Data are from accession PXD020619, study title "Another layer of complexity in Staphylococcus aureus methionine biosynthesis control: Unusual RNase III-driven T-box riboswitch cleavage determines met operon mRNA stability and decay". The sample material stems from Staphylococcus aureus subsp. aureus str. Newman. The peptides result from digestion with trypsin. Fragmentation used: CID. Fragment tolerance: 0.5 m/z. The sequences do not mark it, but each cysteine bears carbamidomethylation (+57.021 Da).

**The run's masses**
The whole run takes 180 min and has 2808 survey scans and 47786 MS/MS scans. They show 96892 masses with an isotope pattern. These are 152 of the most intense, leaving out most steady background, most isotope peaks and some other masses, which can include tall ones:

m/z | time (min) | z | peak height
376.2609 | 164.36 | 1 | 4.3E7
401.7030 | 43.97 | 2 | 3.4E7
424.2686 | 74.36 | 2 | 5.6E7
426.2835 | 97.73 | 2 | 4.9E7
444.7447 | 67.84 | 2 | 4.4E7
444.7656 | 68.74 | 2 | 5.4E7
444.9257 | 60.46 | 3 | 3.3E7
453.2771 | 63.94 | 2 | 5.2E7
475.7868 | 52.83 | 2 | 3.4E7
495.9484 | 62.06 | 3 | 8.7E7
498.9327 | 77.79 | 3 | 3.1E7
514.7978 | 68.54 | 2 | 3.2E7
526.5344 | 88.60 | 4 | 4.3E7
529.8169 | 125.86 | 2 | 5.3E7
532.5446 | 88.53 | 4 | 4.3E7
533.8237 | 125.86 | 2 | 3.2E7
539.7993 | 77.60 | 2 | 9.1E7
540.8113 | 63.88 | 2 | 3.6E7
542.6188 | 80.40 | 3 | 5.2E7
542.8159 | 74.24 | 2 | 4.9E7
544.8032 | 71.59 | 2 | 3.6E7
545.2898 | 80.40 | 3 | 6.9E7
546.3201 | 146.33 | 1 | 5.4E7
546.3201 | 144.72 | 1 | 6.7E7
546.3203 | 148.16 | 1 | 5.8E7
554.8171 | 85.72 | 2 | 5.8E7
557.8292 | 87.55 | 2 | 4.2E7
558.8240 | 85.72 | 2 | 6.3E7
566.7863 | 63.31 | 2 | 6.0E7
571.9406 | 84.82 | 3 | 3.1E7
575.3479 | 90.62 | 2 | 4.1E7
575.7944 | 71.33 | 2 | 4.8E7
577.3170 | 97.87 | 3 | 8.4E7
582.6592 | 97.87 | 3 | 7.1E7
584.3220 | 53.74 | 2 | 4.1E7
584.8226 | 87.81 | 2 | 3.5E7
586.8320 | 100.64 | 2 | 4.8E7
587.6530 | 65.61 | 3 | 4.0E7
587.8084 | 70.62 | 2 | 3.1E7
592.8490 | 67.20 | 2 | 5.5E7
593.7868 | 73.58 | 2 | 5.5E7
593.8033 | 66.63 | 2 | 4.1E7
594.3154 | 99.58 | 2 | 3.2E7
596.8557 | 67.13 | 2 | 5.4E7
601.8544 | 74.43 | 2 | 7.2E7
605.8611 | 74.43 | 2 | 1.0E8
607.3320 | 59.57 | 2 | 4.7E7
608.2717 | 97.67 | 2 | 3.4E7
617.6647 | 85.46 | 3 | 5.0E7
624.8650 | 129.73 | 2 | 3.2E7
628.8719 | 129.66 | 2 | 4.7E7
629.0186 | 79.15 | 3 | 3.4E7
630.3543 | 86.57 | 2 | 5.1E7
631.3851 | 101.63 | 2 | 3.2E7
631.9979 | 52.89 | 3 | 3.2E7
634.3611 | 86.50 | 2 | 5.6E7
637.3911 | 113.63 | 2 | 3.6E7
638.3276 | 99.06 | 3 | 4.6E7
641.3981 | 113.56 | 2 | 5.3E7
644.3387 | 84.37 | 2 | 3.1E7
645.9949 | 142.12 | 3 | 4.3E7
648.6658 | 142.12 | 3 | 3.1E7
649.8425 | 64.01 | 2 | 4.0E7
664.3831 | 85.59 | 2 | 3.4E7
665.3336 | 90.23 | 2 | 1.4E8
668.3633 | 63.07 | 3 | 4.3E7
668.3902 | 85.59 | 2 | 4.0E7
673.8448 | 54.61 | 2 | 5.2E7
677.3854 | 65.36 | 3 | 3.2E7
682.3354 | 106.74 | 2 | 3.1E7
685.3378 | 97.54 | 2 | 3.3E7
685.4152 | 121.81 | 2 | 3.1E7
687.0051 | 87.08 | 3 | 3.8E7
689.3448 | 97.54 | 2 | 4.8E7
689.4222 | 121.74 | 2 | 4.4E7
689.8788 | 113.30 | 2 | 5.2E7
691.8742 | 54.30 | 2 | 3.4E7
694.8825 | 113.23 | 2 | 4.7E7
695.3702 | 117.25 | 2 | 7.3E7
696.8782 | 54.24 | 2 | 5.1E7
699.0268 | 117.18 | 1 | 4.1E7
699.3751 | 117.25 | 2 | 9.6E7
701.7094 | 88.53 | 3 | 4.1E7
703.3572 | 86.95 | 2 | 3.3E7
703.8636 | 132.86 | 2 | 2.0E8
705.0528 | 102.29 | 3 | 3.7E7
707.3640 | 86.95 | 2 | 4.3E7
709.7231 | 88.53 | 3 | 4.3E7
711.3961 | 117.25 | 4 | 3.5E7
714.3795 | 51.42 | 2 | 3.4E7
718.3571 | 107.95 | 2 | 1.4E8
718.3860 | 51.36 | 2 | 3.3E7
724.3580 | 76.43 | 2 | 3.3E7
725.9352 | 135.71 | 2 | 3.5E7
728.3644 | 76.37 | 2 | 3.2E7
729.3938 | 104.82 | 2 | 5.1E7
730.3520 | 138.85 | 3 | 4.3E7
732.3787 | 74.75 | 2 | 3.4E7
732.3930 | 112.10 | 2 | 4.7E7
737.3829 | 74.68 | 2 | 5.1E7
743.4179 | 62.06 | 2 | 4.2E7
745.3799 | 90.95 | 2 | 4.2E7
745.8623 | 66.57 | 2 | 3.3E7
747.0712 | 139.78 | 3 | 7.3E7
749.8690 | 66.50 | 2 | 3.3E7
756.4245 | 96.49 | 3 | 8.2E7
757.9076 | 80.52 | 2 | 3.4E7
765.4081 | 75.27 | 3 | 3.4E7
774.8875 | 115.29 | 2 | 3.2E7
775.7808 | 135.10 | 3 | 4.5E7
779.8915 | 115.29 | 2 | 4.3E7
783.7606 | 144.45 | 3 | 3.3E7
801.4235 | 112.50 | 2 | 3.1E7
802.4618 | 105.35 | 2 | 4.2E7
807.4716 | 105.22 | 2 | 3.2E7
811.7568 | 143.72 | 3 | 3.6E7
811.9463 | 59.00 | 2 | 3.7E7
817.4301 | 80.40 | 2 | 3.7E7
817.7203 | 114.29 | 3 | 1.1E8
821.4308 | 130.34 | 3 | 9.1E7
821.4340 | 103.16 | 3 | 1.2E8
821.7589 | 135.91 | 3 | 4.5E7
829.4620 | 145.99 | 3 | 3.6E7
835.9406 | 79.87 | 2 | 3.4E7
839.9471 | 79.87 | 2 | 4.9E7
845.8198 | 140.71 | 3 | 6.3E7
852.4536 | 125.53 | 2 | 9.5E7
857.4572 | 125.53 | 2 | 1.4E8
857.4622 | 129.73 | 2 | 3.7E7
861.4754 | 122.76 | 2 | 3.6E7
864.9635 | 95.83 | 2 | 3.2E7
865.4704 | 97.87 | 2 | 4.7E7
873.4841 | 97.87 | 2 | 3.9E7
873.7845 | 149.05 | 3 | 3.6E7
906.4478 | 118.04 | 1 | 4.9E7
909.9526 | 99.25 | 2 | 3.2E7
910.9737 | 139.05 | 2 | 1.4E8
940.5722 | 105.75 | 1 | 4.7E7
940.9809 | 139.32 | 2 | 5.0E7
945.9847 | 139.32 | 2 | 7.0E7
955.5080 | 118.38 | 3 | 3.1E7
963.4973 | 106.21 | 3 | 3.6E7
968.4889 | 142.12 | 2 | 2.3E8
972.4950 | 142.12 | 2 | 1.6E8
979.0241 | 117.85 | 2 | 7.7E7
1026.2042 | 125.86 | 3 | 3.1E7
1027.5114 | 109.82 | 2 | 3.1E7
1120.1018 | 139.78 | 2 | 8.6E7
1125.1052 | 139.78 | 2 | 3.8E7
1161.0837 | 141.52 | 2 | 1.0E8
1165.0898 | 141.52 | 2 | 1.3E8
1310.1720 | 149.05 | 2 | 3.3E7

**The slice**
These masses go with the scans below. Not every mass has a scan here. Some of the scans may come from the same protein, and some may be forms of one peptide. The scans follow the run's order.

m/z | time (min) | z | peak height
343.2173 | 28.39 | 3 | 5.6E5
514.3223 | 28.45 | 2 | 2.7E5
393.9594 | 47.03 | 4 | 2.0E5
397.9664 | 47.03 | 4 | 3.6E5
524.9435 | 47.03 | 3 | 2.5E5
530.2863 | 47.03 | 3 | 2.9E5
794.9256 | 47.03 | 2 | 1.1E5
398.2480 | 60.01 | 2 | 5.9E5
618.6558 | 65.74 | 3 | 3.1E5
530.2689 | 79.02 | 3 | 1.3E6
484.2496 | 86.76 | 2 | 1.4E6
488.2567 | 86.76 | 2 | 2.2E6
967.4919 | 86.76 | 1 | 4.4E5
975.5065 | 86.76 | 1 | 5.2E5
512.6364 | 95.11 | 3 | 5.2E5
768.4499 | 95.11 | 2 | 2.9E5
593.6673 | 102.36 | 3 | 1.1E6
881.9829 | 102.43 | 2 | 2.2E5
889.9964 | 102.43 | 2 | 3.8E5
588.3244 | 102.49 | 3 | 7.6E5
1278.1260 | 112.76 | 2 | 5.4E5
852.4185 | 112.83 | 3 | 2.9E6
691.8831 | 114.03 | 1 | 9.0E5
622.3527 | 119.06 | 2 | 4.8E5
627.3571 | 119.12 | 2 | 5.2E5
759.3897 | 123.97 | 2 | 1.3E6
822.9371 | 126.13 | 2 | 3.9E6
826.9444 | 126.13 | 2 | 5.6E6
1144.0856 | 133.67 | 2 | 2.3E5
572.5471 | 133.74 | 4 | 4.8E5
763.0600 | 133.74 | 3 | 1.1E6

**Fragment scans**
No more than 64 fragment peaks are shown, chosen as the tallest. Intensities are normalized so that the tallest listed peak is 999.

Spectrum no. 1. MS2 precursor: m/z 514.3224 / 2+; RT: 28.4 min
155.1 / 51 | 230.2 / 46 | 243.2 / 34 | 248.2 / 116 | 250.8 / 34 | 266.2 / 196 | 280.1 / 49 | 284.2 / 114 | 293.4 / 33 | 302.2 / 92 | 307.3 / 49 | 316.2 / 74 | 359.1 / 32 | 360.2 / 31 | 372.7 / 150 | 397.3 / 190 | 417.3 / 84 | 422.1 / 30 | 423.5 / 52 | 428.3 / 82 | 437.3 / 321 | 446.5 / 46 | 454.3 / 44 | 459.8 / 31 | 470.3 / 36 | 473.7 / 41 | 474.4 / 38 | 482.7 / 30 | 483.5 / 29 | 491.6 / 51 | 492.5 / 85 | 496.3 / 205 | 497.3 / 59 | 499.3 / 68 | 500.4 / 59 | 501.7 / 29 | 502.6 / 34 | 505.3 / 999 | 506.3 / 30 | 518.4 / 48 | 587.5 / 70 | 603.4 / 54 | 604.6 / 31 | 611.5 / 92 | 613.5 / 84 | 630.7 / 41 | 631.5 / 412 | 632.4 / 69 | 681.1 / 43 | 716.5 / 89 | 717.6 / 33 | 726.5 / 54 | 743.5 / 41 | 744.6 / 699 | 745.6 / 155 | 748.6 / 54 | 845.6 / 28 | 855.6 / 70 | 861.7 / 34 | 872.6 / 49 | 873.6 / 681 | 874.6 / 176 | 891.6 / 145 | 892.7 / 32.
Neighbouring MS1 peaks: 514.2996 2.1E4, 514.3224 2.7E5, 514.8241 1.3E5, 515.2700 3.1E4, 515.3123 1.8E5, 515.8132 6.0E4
Peptide candidates: {"R(+10)LHTILEK(+8)": 0.99}
Fragment ions:
266.2 → y2-H2O
284.2 → y2
397.3 → y3
417.3 → b3
437.3 → b7^2+
492.5 → y4-H2O
505.3 → parent-H2O^2+
518.4 → b4
603.4 → a5
611.5 → y5
613.5 → b5-H2O
631.5 → b5
632.4 → b5 iso1
716.5 → a6
726.5 → b6-H2O
744.6 → b6
745.6 → b6 iso1
748.6 → y6
845.6 → a7
855.6 → b7-H2O
873.6 → b7
874.6 → b7 iso1

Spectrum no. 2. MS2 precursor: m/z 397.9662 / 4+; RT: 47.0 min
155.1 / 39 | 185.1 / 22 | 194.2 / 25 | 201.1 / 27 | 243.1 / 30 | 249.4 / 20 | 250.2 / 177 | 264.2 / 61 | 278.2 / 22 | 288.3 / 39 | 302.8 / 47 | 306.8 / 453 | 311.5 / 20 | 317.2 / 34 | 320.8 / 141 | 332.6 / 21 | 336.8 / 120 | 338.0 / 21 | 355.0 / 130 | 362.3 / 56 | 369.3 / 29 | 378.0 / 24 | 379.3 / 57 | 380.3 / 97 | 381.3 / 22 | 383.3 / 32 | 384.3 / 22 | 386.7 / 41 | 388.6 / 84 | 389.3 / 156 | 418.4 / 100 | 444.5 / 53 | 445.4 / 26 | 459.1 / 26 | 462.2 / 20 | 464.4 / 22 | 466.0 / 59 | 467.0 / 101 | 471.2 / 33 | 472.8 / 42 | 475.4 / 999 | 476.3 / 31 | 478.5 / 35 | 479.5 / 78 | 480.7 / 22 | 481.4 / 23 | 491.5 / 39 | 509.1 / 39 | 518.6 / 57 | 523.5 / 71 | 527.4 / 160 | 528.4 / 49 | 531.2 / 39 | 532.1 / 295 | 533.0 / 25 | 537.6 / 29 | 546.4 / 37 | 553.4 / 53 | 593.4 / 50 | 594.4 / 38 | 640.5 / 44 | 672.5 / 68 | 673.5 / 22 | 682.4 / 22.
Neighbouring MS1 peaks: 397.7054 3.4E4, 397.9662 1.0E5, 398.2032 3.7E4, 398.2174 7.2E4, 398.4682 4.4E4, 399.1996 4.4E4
Peptide candidates: {"GK(+8)EGFINYPHSPVK(+8)": 0.99}
Fragment ions:
194.2 → b2
320.8 → b6^2+
336.8 → y6^2+
355.0 → y9^3+
380.3 → b4
381.3 → b4 iso1
418.4 → y7^2+
475.4 → y8^2+
527.4 → b5
528.4 → b5 iso1
532.1 → y9^2+
640.5 → b6
672.5 → y6
673.5 → y6 iso1

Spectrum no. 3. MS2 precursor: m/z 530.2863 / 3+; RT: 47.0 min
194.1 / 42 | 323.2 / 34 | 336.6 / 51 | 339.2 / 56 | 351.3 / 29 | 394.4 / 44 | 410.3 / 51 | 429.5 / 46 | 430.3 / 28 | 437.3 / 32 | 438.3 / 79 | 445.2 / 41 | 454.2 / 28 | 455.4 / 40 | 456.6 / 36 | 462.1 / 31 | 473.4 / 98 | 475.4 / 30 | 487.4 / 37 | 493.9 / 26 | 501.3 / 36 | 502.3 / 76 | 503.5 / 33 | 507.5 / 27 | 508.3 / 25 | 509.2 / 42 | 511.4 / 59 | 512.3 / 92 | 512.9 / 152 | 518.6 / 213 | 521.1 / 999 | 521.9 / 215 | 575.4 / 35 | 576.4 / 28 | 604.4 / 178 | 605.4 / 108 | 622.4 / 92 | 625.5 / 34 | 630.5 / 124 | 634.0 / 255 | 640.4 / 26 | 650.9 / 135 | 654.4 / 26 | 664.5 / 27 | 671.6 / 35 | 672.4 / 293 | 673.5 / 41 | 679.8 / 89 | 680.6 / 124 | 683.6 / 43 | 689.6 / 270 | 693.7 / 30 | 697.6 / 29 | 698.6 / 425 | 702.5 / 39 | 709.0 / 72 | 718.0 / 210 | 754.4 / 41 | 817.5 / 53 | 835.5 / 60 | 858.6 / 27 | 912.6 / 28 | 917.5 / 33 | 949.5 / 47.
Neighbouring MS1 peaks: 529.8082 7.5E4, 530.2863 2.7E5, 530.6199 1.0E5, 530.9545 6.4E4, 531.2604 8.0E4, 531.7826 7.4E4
The same neutral mass as scan 2, at another charge and at about the same time. Recurring here: that scan's b2, b6, y6 and y8^2+.
Peptide candidates: {"GK(+8)EGFINYPHSPVK(+8)": 0.99}
Fragment ions:
194.1 → b2
323.2 → b3
351.3 → y3
438.3 → y4
475.4 → y8^2+
575.4 → y5
622.4 → b6-H2O
634.0 → y11^2+
640.4 → b6
654.4 → y6-H2O
672.4 → y6
673.5 → y6 iso1
689.6 → y12-H2O^2+
698.6 → y12^2+
718.0 → b13^2+
754.4 → b7
835.5 → y7
917.5 → b8
949.5 → y8

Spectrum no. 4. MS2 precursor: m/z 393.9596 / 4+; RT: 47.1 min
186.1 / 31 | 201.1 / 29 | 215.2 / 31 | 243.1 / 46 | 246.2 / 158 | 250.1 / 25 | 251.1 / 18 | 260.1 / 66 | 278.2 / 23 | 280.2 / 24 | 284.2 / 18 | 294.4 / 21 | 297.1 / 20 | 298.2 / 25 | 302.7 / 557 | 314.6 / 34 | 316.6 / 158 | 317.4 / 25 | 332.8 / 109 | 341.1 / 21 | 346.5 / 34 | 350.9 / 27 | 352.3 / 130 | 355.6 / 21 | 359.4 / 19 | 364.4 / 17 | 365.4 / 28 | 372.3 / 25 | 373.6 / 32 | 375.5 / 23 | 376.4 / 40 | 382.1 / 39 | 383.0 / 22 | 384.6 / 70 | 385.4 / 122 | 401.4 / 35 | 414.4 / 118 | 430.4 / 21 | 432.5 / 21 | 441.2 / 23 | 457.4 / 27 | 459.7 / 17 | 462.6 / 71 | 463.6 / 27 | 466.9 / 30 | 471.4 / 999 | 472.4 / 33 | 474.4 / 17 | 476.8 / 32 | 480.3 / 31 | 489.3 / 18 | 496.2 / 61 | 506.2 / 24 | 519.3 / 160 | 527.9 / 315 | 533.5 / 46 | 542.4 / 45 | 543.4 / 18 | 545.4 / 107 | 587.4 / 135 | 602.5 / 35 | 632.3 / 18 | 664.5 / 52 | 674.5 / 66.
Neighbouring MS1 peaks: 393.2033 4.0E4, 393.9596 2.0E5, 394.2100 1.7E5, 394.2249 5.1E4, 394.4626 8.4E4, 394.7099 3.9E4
Peptide candidates: {"GKEGFINYPHSPVK": 0.99}
Fragment ions:
186.1 → b2
246.2 → y2
316.6 → b6^2+
332.8 → y6^2+
352.3 → y9^3+
372.3 → b4
414.4 → y7^2+
430.4 → y4
471.4 → y8^2+
519.3 → b5
527.9 → y9^2+

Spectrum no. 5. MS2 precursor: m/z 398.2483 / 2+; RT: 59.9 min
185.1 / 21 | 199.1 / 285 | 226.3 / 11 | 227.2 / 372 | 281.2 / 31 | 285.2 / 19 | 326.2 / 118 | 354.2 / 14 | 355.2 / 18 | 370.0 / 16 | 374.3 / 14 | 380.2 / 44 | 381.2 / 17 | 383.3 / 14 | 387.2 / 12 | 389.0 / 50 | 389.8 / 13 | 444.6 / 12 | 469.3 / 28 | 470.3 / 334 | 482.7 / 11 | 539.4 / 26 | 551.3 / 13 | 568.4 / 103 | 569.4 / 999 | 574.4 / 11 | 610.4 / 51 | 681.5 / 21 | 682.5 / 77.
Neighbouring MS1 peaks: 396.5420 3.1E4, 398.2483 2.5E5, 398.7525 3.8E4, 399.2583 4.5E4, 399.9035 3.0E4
Peptide candidates: {"LLVPSMK(+8)": 0.95}
Fragment ions:
199.1 → a2
227.2 → b2
326.2 → b3
470.3 → y4
569.4 → y5
682.5 → y6

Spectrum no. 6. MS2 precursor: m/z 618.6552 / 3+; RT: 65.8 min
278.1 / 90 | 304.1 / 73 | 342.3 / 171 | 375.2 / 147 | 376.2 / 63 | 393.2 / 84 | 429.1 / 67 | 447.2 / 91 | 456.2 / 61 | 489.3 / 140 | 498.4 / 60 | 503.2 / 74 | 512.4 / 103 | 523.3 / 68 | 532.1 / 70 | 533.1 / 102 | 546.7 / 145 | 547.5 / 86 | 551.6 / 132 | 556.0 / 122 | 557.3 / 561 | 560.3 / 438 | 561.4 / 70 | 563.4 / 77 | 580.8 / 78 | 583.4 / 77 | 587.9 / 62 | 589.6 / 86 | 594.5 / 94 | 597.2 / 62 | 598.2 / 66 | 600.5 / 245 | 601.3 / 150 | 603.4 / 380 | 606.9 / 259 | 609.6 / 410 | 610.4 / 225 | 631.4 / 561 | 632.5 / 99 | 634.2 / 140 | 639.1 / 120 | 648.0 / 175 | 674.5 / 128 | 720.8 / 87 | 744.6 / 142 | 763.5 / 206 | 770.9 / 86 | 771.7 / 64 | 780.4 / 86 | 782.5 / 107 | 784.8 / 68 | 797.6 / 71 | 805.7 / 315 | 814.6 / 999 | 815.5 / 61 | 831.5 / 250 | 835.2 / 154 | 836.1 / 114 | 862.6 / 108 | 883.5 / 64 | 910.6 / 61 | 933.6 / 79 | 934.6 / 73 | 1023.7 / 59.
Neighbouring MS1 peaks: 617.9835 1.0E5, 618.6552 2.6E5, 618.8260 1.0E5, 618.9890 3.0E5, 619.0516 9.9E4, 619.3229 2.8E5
Peptide candidates: {"IISCHIGNGASIAAIDGGK": 0.99}
Fragment ions:
456.2 → b4-H2O
489.3 → y5
512.4 → b10^2+
556.0 → b11^2+
560.3 → y6
561.4 → y6 iso1
603.4 → b12-H2O^2+
631.4 → y7
632.5 → y7 iso1
639.1 → b13-H2O^2+
648.0 → b13^2+
674.5 → b14-H2O^2+
744.6 → y8
763.5 → b7-H2O
770.9 → y16^2+
797.6 → b16^2+
805.7 → y17-H2O^2+
814.6 → y17^2+
831.5 → y9

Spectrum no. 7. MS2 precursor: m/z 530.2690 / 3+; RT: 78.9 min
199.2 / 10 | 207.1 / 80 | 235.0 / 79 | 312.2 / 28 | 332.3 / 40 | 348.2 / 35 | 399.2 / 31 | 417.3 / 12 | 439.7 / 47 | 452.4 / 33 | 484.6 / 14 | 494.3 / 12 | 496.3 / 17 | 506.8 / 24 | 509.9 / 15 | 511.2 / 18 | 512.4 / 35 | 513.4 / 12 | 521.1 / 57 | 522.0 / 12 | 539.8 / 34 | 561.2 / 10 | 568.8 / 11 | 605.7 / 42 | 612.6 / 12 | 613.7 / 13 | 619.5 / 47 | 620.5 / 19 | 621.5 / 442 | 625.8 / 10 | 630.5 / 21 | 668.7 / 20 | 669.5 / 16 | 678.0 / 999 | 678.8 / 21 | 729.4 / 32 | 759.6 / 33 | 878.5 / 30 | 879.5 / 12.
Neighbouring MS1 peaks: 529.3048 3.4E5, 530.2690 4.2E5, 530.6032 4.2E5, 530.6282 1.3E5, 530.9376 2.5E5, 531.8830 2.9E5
Peptide candidates: {"AYLYSLPYHYYK(+8)": 0.99}
Fragment ions:
207.1 → a2
235.0 → b2
348.2 → b3
439.7 → y6^2+
452.4 → y10^3+
506.8 → y11^3+
539.8 → y8^2+
621.5 → y9^2+
678.0 → y10^2+
759.6 → y11^2+
878.5 → y6
879.5 → y6 iso1

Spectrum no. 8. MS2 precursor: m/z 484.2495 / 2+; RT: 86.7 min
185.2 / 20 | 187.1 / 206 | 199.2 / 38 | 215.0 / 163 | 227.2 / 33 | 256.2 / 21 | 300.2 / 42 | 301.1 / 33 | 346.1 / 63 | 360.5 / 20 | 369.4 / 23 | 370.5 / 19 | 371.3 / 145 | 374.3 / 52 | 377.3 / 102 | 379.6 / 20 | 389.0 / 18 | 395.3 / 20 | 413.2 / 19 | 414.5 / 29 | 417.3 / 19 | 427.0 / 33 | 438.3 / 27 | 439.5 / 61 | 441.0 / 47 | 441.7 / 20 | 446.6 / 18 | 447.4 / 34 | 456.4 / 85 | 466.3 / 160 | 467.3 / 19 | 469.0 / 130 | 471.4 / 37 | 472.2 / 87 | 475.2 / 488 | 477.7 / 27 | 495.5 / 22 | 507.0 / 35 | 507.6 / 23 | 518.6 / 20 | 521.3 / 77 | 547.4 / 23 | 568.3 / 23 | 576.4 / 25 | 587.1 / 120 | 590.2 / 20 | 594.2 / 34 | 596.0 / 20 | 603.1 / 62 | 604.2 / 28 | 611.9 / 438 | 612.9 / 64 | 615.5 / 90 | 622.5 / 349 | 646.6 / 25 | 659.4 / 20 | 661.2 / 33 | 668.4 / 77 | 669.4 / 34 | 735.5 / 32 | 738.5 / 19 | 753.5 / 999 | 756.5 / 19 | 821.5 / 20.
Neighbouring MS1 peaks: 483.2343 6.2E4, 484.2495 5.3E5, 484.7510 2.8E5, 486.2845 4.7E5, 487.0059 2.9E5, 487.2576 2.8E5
Peptide candidates: {"DVMTFGGLK": 0.99}
Fragment ions:
187.1 → a2
215.0 → b2
300.2 → y3-NH3
346.1 → b3
374.3 → y4
377.3 → y7^2+
447.4 → b4
475.2 → parent-H2O^2+
521.3 → y5
576.4 → b5-H2O
622.5 → y6
735.5 → y7-H2O
753.5 → y7

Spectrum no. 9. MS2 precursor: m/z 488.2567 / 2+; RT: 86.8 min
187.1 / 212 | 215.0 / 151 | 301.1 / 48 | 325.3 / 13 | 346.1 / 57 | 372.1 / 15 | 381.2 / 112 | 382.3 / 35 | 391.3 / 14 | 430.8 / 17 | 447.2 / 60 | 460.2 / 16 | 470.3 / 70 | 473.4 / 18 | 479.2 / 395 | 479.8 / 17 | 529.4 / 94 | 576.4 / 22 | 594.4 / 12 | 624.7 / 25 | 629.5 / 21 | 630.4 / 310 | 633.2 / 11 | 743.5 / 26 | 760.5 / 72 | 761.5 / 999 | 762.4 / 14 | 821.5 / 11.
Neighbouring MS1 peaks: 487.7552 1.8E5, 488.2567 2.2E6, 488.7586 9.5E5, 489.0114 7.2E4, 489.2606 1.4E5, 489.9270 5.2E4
Against scan 8, this peptide measures about 8.01 Da heavier. Shared peaks include that scan's b2, b3 and b4. Shifted by that mass, divided by the ion's charge: that scan's y5 to 529.4, y6 to 630.4, y7 to 761.5, y7^2+ to 381.2.
Peptide candidates: {"DVMTFGGLK(+8)": 0.99}
Fragment ions:
187.1 → a2
215.0 → b2
325.3 → y3
346.1 → b3
381.2 → y7^2+
447.2 → b4
479.2 → parent-H2O^2+
529.4 → y5
576.4 → b5-H2O
630.4 → y6
743.5 → y7-H2O
761.5 → y7
762.4 → y7 iso1

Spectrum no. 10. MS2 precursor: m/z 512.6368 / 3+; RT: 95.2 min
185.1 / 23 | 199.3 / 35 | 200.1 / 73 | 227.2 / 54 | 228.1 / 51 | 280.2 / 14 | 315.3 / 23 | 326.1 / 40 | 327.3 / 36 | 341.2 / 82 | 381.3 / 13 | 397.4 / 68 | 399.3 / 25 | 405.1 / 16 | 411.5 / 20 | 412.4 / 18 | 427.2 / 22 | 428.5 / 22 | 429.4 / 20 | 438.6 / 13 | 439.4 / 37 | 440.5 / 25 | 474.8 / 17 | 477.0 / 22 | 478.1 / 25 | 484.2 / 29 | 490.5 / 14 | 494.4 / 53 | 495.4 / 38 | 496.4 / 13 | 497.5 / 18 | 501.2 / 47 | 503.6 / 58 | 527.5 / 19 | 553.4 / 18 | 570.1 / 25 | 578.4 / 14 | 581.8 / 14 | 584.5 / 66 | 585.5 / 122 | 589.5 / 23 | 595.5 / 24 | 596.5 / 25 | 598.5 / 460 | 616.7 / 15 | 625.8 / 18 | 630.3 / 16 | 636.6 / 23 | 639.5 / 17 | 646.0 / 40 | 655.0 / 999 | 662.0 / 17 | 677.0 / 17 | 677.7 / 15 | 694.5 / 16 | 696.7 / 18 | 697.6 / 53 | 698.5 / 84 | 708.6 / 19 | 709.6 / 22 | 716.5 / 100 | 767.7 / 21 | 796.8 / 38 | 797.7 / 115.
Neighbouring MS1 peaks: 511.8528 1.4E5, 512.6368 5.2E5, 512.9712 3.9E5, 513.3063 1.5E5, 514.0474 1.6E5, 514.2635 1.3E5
Peptide candidates: {"NLSLVGMHR(+10)IHLK(+8)": 0.85}
Fragment ions:
200.1 → a2
315.3 → b3
477.0 → y7^2+
584.5 → b6
655.0 → y11^2+

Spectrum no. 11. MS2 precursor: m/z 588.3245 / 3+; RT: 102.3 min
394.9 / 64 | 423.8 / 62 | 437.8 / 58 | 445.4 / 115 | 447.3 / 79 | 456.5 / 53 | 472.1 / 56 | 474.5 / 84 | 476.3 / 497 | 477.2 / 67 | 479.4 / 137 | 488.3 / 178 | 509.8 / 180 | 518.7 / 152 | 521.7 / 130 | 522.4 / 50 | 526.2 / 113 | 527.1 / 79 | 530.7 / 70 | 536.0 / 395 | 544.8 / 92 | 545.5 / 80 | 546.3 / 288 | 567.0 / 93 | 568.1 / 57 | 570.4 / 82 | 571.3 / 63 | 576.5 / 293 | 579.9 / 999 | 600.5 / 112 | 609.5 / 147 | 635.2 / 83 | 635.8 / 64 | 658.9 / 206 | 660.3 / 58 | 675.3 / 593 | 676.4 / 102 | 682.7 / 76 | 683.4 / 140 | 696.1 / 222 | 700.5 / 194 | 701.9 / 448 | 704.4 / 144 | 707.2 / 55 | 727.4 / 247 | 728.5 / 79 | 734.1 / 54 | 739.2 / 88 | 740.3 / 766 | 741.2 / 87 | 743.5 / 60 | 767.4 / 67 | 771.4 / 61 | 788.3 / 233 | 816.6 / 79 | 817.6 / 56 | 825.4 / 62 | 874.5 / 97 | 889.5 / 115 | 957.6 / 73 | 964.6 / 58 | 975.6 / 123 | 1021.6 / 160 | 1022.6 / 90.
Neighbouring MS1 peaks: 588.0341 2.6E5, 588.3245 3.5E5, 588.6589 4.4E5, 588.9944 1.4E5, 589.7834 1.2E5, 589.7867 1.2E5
Peptide candidates: {"IGLKDSIFTIEVNGEK": 0.99}
Fragment ions:
437.8 → b8^2+
445.4 → y8^2+
447.3 → y4
479.4 → b9-H2O^2+
488.3 → b9^2+
518.7 → y9^2+
536.0 → b10-H2O^2+
546.3 → y5
600.5 → b11-H2O^2+
609.5 → b11^2+
658.9 → b12^2+
675.3 → y6
727.4 → b7
728.5 → b7 iso1
740.3 → y13^2+
771.4 → y7-NH3
788.3 → y7
825.4 → y15^2+
874.5 → b8
889.5 → y8
957.6 → b9-H2O
975.6 → b9

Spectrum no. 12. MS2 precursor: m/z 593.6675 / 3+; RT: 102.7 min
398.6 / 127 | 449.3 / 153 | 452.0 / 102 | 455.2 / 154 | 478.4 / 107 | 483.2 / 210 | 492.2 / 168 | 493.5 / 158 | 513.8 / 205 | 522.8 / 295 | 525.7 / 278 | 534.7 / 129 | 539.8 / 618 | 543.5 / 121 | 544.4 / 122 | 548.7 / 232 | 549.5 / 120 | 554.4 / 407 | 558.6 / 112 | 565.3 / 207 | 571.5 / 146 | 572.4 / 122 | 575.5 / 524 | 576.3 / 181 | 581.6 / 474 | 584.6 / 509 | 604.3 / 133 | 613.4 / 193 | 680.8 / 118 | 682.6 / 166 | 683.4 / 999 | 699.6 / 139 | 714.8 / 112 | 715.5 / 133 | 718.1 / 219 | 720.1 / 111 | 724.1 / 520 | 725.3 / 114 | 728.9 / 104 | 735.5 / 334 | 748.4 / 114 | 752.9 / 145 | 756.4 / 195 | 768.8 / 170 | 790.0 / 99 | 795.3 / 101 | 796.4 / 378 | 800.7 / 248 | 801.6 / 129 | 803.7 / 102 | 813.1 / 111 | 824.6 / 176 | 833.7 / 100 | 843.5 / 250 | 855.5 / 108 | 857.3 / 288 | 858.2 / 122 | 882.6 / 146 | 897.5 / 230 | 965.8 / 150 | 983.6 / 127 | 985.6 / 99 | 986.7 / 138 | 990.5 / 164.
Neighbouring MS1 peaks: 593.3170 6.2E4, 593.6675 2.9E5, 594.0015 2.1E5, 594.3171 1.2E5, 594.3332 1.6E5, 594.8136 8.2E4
Peptide candidates: {"IGLK(+8)DSIFTIEVNGEK(+8)": 0.99}
Fragment ions:
449.3 → y8^2+
522.8 → y9^2+
539.8 → b10-H2O^2+
554.4 → y5
613.4 → b11^2+
683.4 → y6
720.1 → b13^2+
735.5 → b7
748.4 → y13^2+ or b14^2+
796.4 → y7
813.1 → b15^2+
833.7 → y15^2+
882.6 → b8
897.5 → y8
983.6 → b9

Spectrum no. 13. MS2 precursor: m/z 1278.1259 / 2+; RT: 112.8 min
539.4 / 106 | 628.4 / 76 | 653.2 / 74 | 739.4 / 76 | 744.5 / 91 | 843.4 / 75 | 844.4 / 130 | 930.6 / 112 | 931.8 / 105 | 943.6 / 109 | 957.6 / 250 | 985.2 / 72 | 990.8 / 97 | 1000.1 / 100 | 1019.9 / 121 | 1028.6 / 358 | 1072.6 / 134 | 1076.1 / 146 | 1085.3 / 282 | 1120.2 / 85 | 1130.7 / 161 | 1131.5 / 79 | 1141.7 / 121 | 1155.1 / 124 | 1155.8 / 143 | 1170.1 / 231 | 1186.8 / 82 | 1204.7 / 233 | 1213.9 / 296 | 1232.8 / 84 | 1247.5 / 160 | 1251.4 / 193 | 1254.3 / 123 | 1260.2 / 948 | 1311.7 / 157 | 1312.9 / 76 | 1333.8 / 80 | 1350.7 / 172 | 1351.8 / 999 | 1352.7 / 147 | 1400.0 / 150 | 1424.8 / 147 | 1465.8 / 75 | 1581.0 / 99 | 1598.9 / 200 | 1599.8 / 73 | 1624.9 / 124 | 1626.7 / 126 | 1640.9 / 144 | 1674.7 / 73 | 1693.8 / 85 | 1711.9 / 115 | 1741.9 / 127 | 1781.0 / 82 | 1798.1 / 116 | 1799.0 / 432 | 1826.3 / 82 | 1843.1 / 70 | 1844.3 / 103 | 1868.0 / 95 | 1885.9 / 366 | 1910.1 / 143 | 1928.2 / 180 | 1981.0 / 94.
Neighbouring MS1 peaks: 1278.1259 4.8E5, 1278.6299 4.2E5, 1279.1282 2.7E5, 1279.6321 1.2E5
Peptide candidates: {"ESGLLGLSGTSSDLR(+10)DLSEEAESGK(+8)": 0.99}
Fragment ions:
539.4 → b6-H2O
628.4 → y6
844.4 → y8
943.6 → y18^2+
957.6 → y9
1000.1 → y19^2+
1028.6 → y20^2+
1072.6 → y10
1085.3 → y21^2+
1141.7 → y22^2+
1170.1 → y23^2+
1186.8 → b13-H2O
1204.7 → b13
1213.9 → y24^2+
1333.8 → y12-H2O
1351.8 → y12
1352.7 → y12 iso1
1465.8 → b15-H2O
1581.0 → b16-H2O
1598.9 → b16
1599.8 → b16 iso1
1640.9 → y15
1711.9 → b17
1741.9 → y16
1781.0 → b18-H2O
1799.0 → y17
1868.0 → y18-H2O
1885.9 → y18
1910.1 → b19-H2O
1928.2 → b19
1981.0 → y19-H2O

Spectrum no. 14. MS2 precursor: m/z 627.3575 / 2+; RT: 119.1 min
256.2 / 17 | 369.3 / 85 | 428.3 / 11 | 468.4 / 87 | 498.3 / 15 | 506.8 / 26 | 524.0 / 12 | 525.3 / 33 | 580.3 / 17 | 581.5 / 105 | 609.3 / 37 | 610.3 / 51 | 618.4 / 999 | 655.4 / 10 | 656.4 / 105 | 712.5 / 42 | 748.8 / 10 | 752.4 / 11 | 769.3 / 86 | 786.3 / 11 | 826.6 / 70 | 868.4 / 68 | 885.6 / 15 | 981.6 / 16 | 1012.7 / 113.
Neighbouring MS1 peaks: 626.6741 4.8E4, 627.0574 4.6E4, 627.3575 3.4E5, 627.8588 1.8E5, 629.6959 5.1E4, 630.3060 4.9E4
Peptide candidates: {"QLWNMLVLAR(+10)": 0.99}
Fragment ions:
256.2 → y2
369.3 → y3
428.3 → b3
468.4 → y4
506.8 → y8^2+
525.3 → b4-NH3
581.5 → y5
618.4 → parent-H2O^2+
656.4 → b5-NH3
712.5 → y6
769.3 → b6-NH3
826.6 → y7
868.4 → b7-NH3
885.6 → b7
981.6 → b8-NH3
1012.7 → y8

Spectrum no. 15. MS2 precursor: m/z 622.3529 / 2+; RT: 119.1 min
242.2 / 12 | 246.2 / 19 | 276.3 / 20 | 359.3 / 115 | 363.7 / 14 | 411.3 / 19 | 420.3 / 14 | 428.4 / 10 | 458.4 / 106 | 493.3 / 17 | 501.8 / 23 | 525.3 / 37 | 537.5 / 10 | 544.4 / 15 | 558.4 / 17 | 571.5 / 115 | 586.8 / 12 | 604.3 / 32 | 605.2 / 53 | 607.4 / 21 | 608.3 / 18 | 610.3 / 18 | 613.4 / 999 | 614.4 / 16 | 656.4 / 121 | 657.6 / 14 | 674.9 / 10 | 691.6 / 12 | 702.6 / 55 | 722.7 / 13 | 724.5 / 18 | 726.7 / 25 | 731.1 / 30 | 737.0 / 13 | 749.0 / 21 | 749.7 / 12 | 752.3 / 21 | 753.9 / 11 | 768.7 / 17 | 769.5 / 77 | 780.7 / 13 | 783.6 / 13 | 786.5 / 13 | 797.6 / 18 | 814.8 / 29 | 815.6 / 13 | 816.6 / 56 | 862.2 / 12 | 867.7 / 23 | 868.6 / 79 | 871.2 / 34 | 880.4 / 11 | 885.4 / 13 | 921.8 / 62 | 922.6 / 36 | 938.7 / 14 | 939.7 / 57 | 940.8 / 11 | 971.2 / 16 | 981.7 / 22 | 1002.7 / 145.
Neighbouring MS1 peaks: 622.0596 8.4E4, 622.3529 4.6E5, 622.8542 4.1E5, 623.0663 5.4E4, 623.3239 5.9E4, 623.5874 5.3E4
Against scan 14, the neutral mass is about 10.01 Da lighter. Shifted by that mass: that scan's y3 to 359.3, y4 to 458.4, y5 to 571.5, y6 to 702.6, y7 to 816.6.
Peptide candidates: {"QLWNMLVLAR": 0.99}
Fragment ions:
359.3 → y3
458.4 → y4
501.8 → y8^2+
525.3 → b4-NH3
571.5 → y5
613.4 → parent-H2O^2+
656.4 → b5-NH3
702.6 → y6
769.5 → b6-NH3
816.6 → y7
868.6 → b7-NH3
981.7 → b8-NH3
1002.7 → y8

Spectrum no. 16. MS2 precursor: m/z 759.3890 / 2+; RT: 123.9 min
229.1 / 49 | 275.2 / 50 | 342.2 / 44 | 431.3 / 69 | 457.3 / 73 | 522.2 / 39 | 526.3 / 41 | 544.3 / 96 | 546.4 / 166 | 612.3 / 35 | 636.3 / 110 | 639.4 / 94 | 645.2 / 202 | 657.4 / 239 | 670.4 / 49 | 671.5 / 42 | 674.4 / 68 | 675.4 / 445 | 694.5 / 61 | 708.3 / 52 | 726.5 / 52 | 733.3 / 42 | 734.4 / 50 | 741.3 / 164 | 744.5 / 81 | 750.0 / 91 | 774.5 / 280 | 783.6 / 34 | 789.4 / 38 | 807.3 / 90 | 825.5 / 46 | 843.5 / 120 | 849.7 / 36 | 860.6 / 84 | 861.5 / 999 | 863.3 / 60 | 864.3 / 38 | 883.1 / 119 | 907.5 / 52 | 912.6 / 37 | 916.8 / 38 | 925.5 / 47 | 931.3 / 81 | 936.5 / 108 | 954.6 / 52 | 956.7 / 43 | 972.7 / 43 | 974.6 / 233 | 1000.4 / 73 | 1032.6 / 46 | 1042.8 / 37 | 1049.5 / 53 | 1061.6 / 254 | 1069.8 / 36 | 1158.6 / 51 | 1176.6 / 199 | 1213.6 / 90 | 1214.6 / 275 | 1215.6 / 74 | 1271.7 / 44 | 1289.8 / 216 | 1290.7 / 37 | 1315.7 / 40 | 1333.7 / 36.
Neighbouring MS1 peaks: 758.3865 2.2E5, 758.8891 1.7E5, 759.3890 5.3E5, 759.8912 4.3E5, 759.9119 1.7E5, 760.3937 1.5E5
Peptide candidates: {"VELDSLSVEDFVR(+10)": 0.99}
Fragment ions:
229.1 → b2
342.2 → b3
431.3 → y3
457.3 → b4
526.3 → b5-H2O
544.3 → b5
546.4 → y4
639.4 → b6-H2O
657.4 → b6
675.4 → y5
726.5 → b7-H2O
744.5 → b7
774.5 → y6
825.5 → b8-H2O
843.5 → b8
861.5 → y7
954.6 → b9-H2O
972.7 → b9
974.6 → y8
1061.6 → y9
1158.6 → y10-H2O
1176.6 → y10
1271.7 → y11-H2O
1289.8 → y11
1290.7 → y11 iso1
1315.7 → b12-H2O
1333.7 → b12

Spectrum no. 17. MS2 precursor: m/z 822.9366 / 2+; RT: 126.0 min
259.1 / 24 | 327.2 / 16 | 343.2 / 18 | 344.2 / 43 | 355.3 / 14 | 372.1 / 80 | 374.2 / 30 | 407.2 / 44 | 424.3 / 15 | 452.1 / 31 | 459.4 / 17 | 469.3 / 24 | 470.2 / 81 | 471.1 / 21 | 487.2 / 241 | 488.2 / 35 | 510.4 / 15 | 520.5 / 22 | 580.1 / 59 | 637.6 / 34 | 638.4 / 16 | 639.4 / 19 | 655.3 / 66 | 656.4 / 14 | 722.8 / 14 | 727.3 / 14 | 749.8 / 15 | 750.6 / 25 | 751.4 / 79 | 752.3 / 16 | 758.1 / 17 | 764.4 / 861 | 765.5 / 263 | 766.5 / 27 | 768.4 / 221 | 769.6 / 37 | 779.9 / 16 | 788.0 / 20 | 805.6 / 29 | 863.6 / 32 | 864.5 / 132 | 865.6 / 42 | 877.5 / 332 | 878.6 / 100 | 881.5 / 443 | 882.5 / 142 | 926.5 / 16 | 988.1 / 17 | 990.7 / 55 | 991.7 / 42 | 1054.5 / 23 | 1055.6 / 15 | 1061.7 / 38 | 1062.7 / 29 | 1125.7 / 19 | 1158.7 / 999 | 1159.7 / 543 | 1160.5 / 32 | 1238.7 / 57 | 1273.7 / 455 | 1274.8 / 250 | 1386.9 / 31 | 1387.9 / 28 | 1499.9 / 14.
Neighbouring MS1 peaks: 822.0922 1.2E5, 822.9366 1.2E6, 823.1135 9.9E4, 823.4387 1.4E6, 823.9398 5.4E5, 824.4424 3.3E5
Peptide candidates: {"SGNIDPALIPFIMEK": 0.98}
Fragment ions:
259.1 → b3
344.2 → a4
372.1 → b4
407.2 → y3
469.3 → b5-H2O
470.2 → b5-NH3
471.1 → b5-NH3 iso1
487.2 → b5
488.2 → b5 iso1
520.5 → y4
580.1 → y10^2+
637.6 → y11^2+
655.3 → b7
656.4 → b7 iso1
751.4 → b8-NH3
752.3 → b8-NH3 iso1
764.4 → y6
765.5 → y6 iso1
768.4 → b8
769.6 → b8 iso1
863.6 → b9-H2O
864.5 → b9-NH3
865.6 → b9-NH3 iso1
877.5 → y7
878.6 → y7 iso1
881.5 → b9
882.5 → b9 iso1
990.7 → y8
991.7 → y8 iso1
1061.7 → y9
1062.7 → y9 iso1
1125.7 → b11
1158.7 → y10
1159.7 → y10 iso1
1238.7 → b12
1273.7 → y11
1274.8 → y11 iso1
1386.9 → y12
1387.9 → y12 iso1

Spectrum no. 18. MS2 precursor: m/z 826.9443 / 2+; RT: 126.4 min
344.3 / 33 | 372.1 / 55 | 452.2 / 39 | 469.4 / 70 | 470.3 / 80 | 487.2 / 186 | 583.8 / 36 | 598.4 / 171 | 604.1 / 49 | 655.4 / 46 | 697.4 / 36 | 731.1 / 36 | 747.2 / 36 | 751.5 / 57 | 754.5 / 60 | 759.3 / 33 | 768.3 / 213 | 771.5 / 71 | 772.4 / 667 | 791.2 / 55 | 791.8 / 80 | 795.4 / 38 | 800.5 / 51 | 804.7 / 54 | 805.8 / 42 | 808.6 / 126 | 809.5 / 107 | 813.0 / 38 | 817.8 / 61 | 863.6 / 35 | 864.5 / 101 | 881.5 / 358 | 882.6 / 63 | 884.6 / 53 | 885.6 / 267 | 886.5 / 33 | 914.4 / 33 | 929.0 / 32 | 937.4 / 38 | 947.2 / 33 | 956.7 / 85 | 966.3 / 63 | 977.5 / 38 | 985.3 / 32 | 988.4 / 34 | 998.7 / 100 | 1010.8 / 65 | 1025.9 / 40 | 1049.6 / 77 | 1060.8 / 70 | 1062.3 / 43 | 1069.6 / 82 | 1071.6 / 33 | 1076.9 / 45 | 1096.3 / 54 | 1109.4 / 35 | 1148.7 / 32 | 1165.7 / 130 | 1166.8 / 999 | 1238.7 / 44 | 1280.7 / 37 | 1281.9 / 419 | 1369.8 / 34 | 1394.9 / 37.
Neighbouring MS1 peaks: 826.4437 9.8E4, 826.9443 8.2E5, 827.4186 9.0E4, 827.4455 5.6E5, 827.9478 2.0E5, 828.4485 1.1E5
Against scan 17, this peptide measures about 8.02 Da heavier. The peaks in common include that scan's b4, b5, b7, b8, b9 and b12. Moved by the same mass: that scan's y6 to 772.4, y7 to 885.6, y8 to 998.7, y9 to 1069.6, y10 to 1166.8.
Peptide candidates: {"SGNIDPALIPFIMEK(+8)": 0.90, "SGNLDPALIPFIMEK(+8)": 0.10}
I/L variants: identical fragment masses.
Fragment ions (top candidate):
344.3 → a4
372.1 → b4
470.3 → b5-NH3
487.2 → b5
655.4 → b7
754.5 → y6-H2O
768.3 → b8
772.4 → y6
863.6 → b9-H2O
864.5 → b9-NH3
881.5 → b9
882.6 → b9 iso1
885.6 → y7
886.5 → y7 iso1
998.7 → y8
1069.6 → y9
1148.7 → y10-H2O
1166.8 → y10
1238.7 → b12
1281.9 → y11
1369.8 → b13
1394.9 → y12

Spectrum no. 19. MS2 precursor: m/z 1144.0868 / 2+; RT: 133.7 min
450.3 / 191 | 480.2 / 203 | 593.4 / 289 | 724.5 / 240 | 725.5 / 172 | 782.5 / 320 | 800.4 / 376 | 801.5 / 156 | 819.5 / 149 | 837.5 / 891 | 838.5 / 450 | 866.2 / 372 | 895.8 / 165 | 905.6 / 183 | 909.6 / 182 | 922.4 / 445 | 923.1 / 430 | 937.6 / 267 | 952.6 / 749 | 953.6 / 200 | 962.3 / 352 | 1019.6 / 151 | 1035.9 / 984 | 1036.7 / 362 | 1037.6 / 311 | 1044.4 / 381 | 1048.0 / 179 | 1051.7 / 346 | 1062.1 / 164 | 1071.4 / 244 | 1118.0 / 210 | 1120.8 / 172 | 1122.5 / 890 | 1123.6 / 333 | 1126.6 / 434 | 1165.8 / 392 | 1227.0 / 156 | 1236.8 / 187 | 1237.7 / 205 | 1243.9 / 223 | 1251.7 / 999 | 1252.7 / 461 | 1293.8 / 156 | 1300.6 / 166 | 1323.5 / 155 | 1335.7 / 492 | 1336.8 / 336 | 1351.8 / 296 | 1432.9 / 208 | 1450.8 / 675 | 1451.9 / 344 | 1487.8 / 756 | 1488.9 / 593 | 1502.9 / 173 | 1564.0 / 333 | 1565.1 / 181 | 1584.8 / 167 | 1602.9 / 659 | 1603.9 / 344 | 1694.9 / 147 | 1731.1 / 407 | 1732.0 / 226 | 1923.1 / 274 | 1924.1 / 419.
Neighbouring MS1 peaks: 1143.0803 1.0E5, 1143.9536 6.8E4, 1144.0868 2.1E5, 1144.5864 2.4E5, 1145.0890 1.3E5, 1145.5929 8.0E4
Peptide candidates: {"TVQDIKDHVEAVDIMLDAFK": 0.99}
Fragment ions:
480.2 → y4
593.4 → y5
724.5 → y6
782.5 → b7-H2O or b14^2+
800.4 → b7
801.5 → b7 iso1
819.5 → y7-H2O
837.5 → y7
838.5 → y7 iso1
866.2 → y15^2+
909.6 → a8
937.6 → b8
952.6 → y8
953.6 → y8 iso1
962.3 → b17^2+
1019.6 → b9-NH3
1044.4 → y18^2+
1051.7 → y9
1071.4 → b19^2+
1122.5 → y10
1123.6 → y10 iso1
1165.8 → b10
1236.8 → b11
1251.7 → y11
1252.7 → y11 iso1
1335.7 → b12
1336.8 → b12 iso1
1432.9 → b13-H2O
1450.8 → b13
1451.9 → b13 iso1
1487.8 → y13
1488.9 → y13 iso1
1564.0 → b14
1565.1 → b14 iso1
1584.8 → y14-H2O
1602.9 → y14
1603.9 → y14 iso1
1694.9 → b15
1731.1 → y15
1732.0 → y15 iso1
1923.1 → b17

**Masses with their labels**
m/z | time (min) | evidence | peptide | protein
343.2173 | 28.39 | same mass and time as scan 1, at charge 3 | R(+10)LHTILEK(+8) | hslU
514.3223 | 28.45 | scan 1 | R(+10)LHTILEK(+8) | hslU
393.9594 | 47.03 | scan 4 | GKEGFINYPHSPVK | ackA
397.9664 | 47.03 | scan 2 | GK(+8)EGFINYPHSPVK(+8) | ackA
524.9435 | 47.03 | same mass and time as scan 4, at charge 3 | GKEGFINYPHSPVK | ackA
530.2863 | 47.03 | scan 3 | GK(+8)EGFINYPHSPVK(+8) | ackA
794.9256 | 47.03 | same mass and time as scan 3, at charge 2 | GK(+8)EGFINYPHSPVK(+8) | ackA
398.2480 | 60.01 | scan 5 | LLVPSMK(+8) | hslU
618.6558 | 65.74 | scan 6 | IISCHIGNGASIAAIDGGK | ackA
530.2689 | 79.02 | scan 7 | AYLYSLPYHYYK(+8) | ackA
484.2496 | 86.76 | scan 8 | DVMTFGGLK | ackA
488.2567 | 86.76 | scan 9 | DVMTFGGLK(+8) | ackA
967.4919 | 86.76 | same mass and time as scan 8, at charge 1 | DVMTFGGLK | ackA
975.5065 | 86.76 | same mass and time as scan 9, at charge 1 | DVMTFGGLK(+8) | ackA
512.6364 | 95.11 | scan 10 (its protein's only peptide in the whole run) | NLSLVGMHR(+10)IHLK(+8) | GTPases (G3E family) (A0A380DLC4) (rests on one peptide)
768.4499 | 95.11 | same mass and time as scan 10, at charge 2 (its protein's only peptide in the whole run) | NLSLVGMHR(+10)IHLK(+8) | GTPases (G3E family) (A0A380DLC4) (rests on one peptide)
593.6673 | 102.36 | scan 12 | IGLK(+8)DSIFTIEVNGEK(+8) | ackA
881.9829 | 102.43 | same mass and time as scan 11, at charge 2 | IGLKDSIFTIEVNGEK | ackA
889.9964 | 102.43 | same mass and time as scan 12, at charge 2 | IGLK(+8)DSIFTIEVNGEK(+8) | ackA
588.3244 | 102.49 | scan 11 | IGLKDSIFTIEVNGEK | ackA
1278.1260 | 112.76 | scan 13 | ESGLLGLSGTSSDLR(+10)DLSEEAESGK(+8) | ackA
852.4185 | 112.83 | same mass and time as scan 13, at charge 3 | ESGLLGLSGTSSDLR(+10)DLSEEAESGK(+8) | ackA
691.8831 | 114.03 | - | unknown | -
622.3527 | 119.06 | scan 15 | QLWNMLVLAR | sdhA
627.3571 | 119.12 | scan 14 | QLWNMLVLAR(+10) | sdhA
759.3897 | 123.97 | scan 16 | VELDSLSVEDFVR(+10) | hslU
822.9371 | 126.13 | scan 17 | SGNIDPALIPFIMEK | ackA
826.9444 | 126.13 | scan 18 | SGNIDPALIPFIMEK(+8) | ackA
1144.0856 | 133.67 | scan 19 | TVQDIKDHVEAVDIMLDAFK | ackA
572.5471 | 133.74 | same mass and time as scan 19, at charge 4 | TVQDIKDHVEAVDIMLDAFK | ackA
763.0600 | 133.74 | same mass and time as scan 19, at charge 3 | TVQDIKDHVEAVDIMLDAFK | ackA

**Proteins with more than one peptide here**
- Scans 1, 5 and 16: 3 peptides of ATP-dependent protease ATPase subunit HslU (hslU, A6QGF4). These scans cover residues 138-144, 354-366 and 418-425 of its 467 residues.
- Scans 2, 3, 4, 6, 7, 8, 9, 11, 12, 13, 17, 18 and 19: 8 peptides of Acetate kinase (ackA, A6QHP5). These scans cover residues 36-51, 54-73, 158-169, 203-221, 241-255, 270-294, 364-377 and 392-400 of its 400 residues.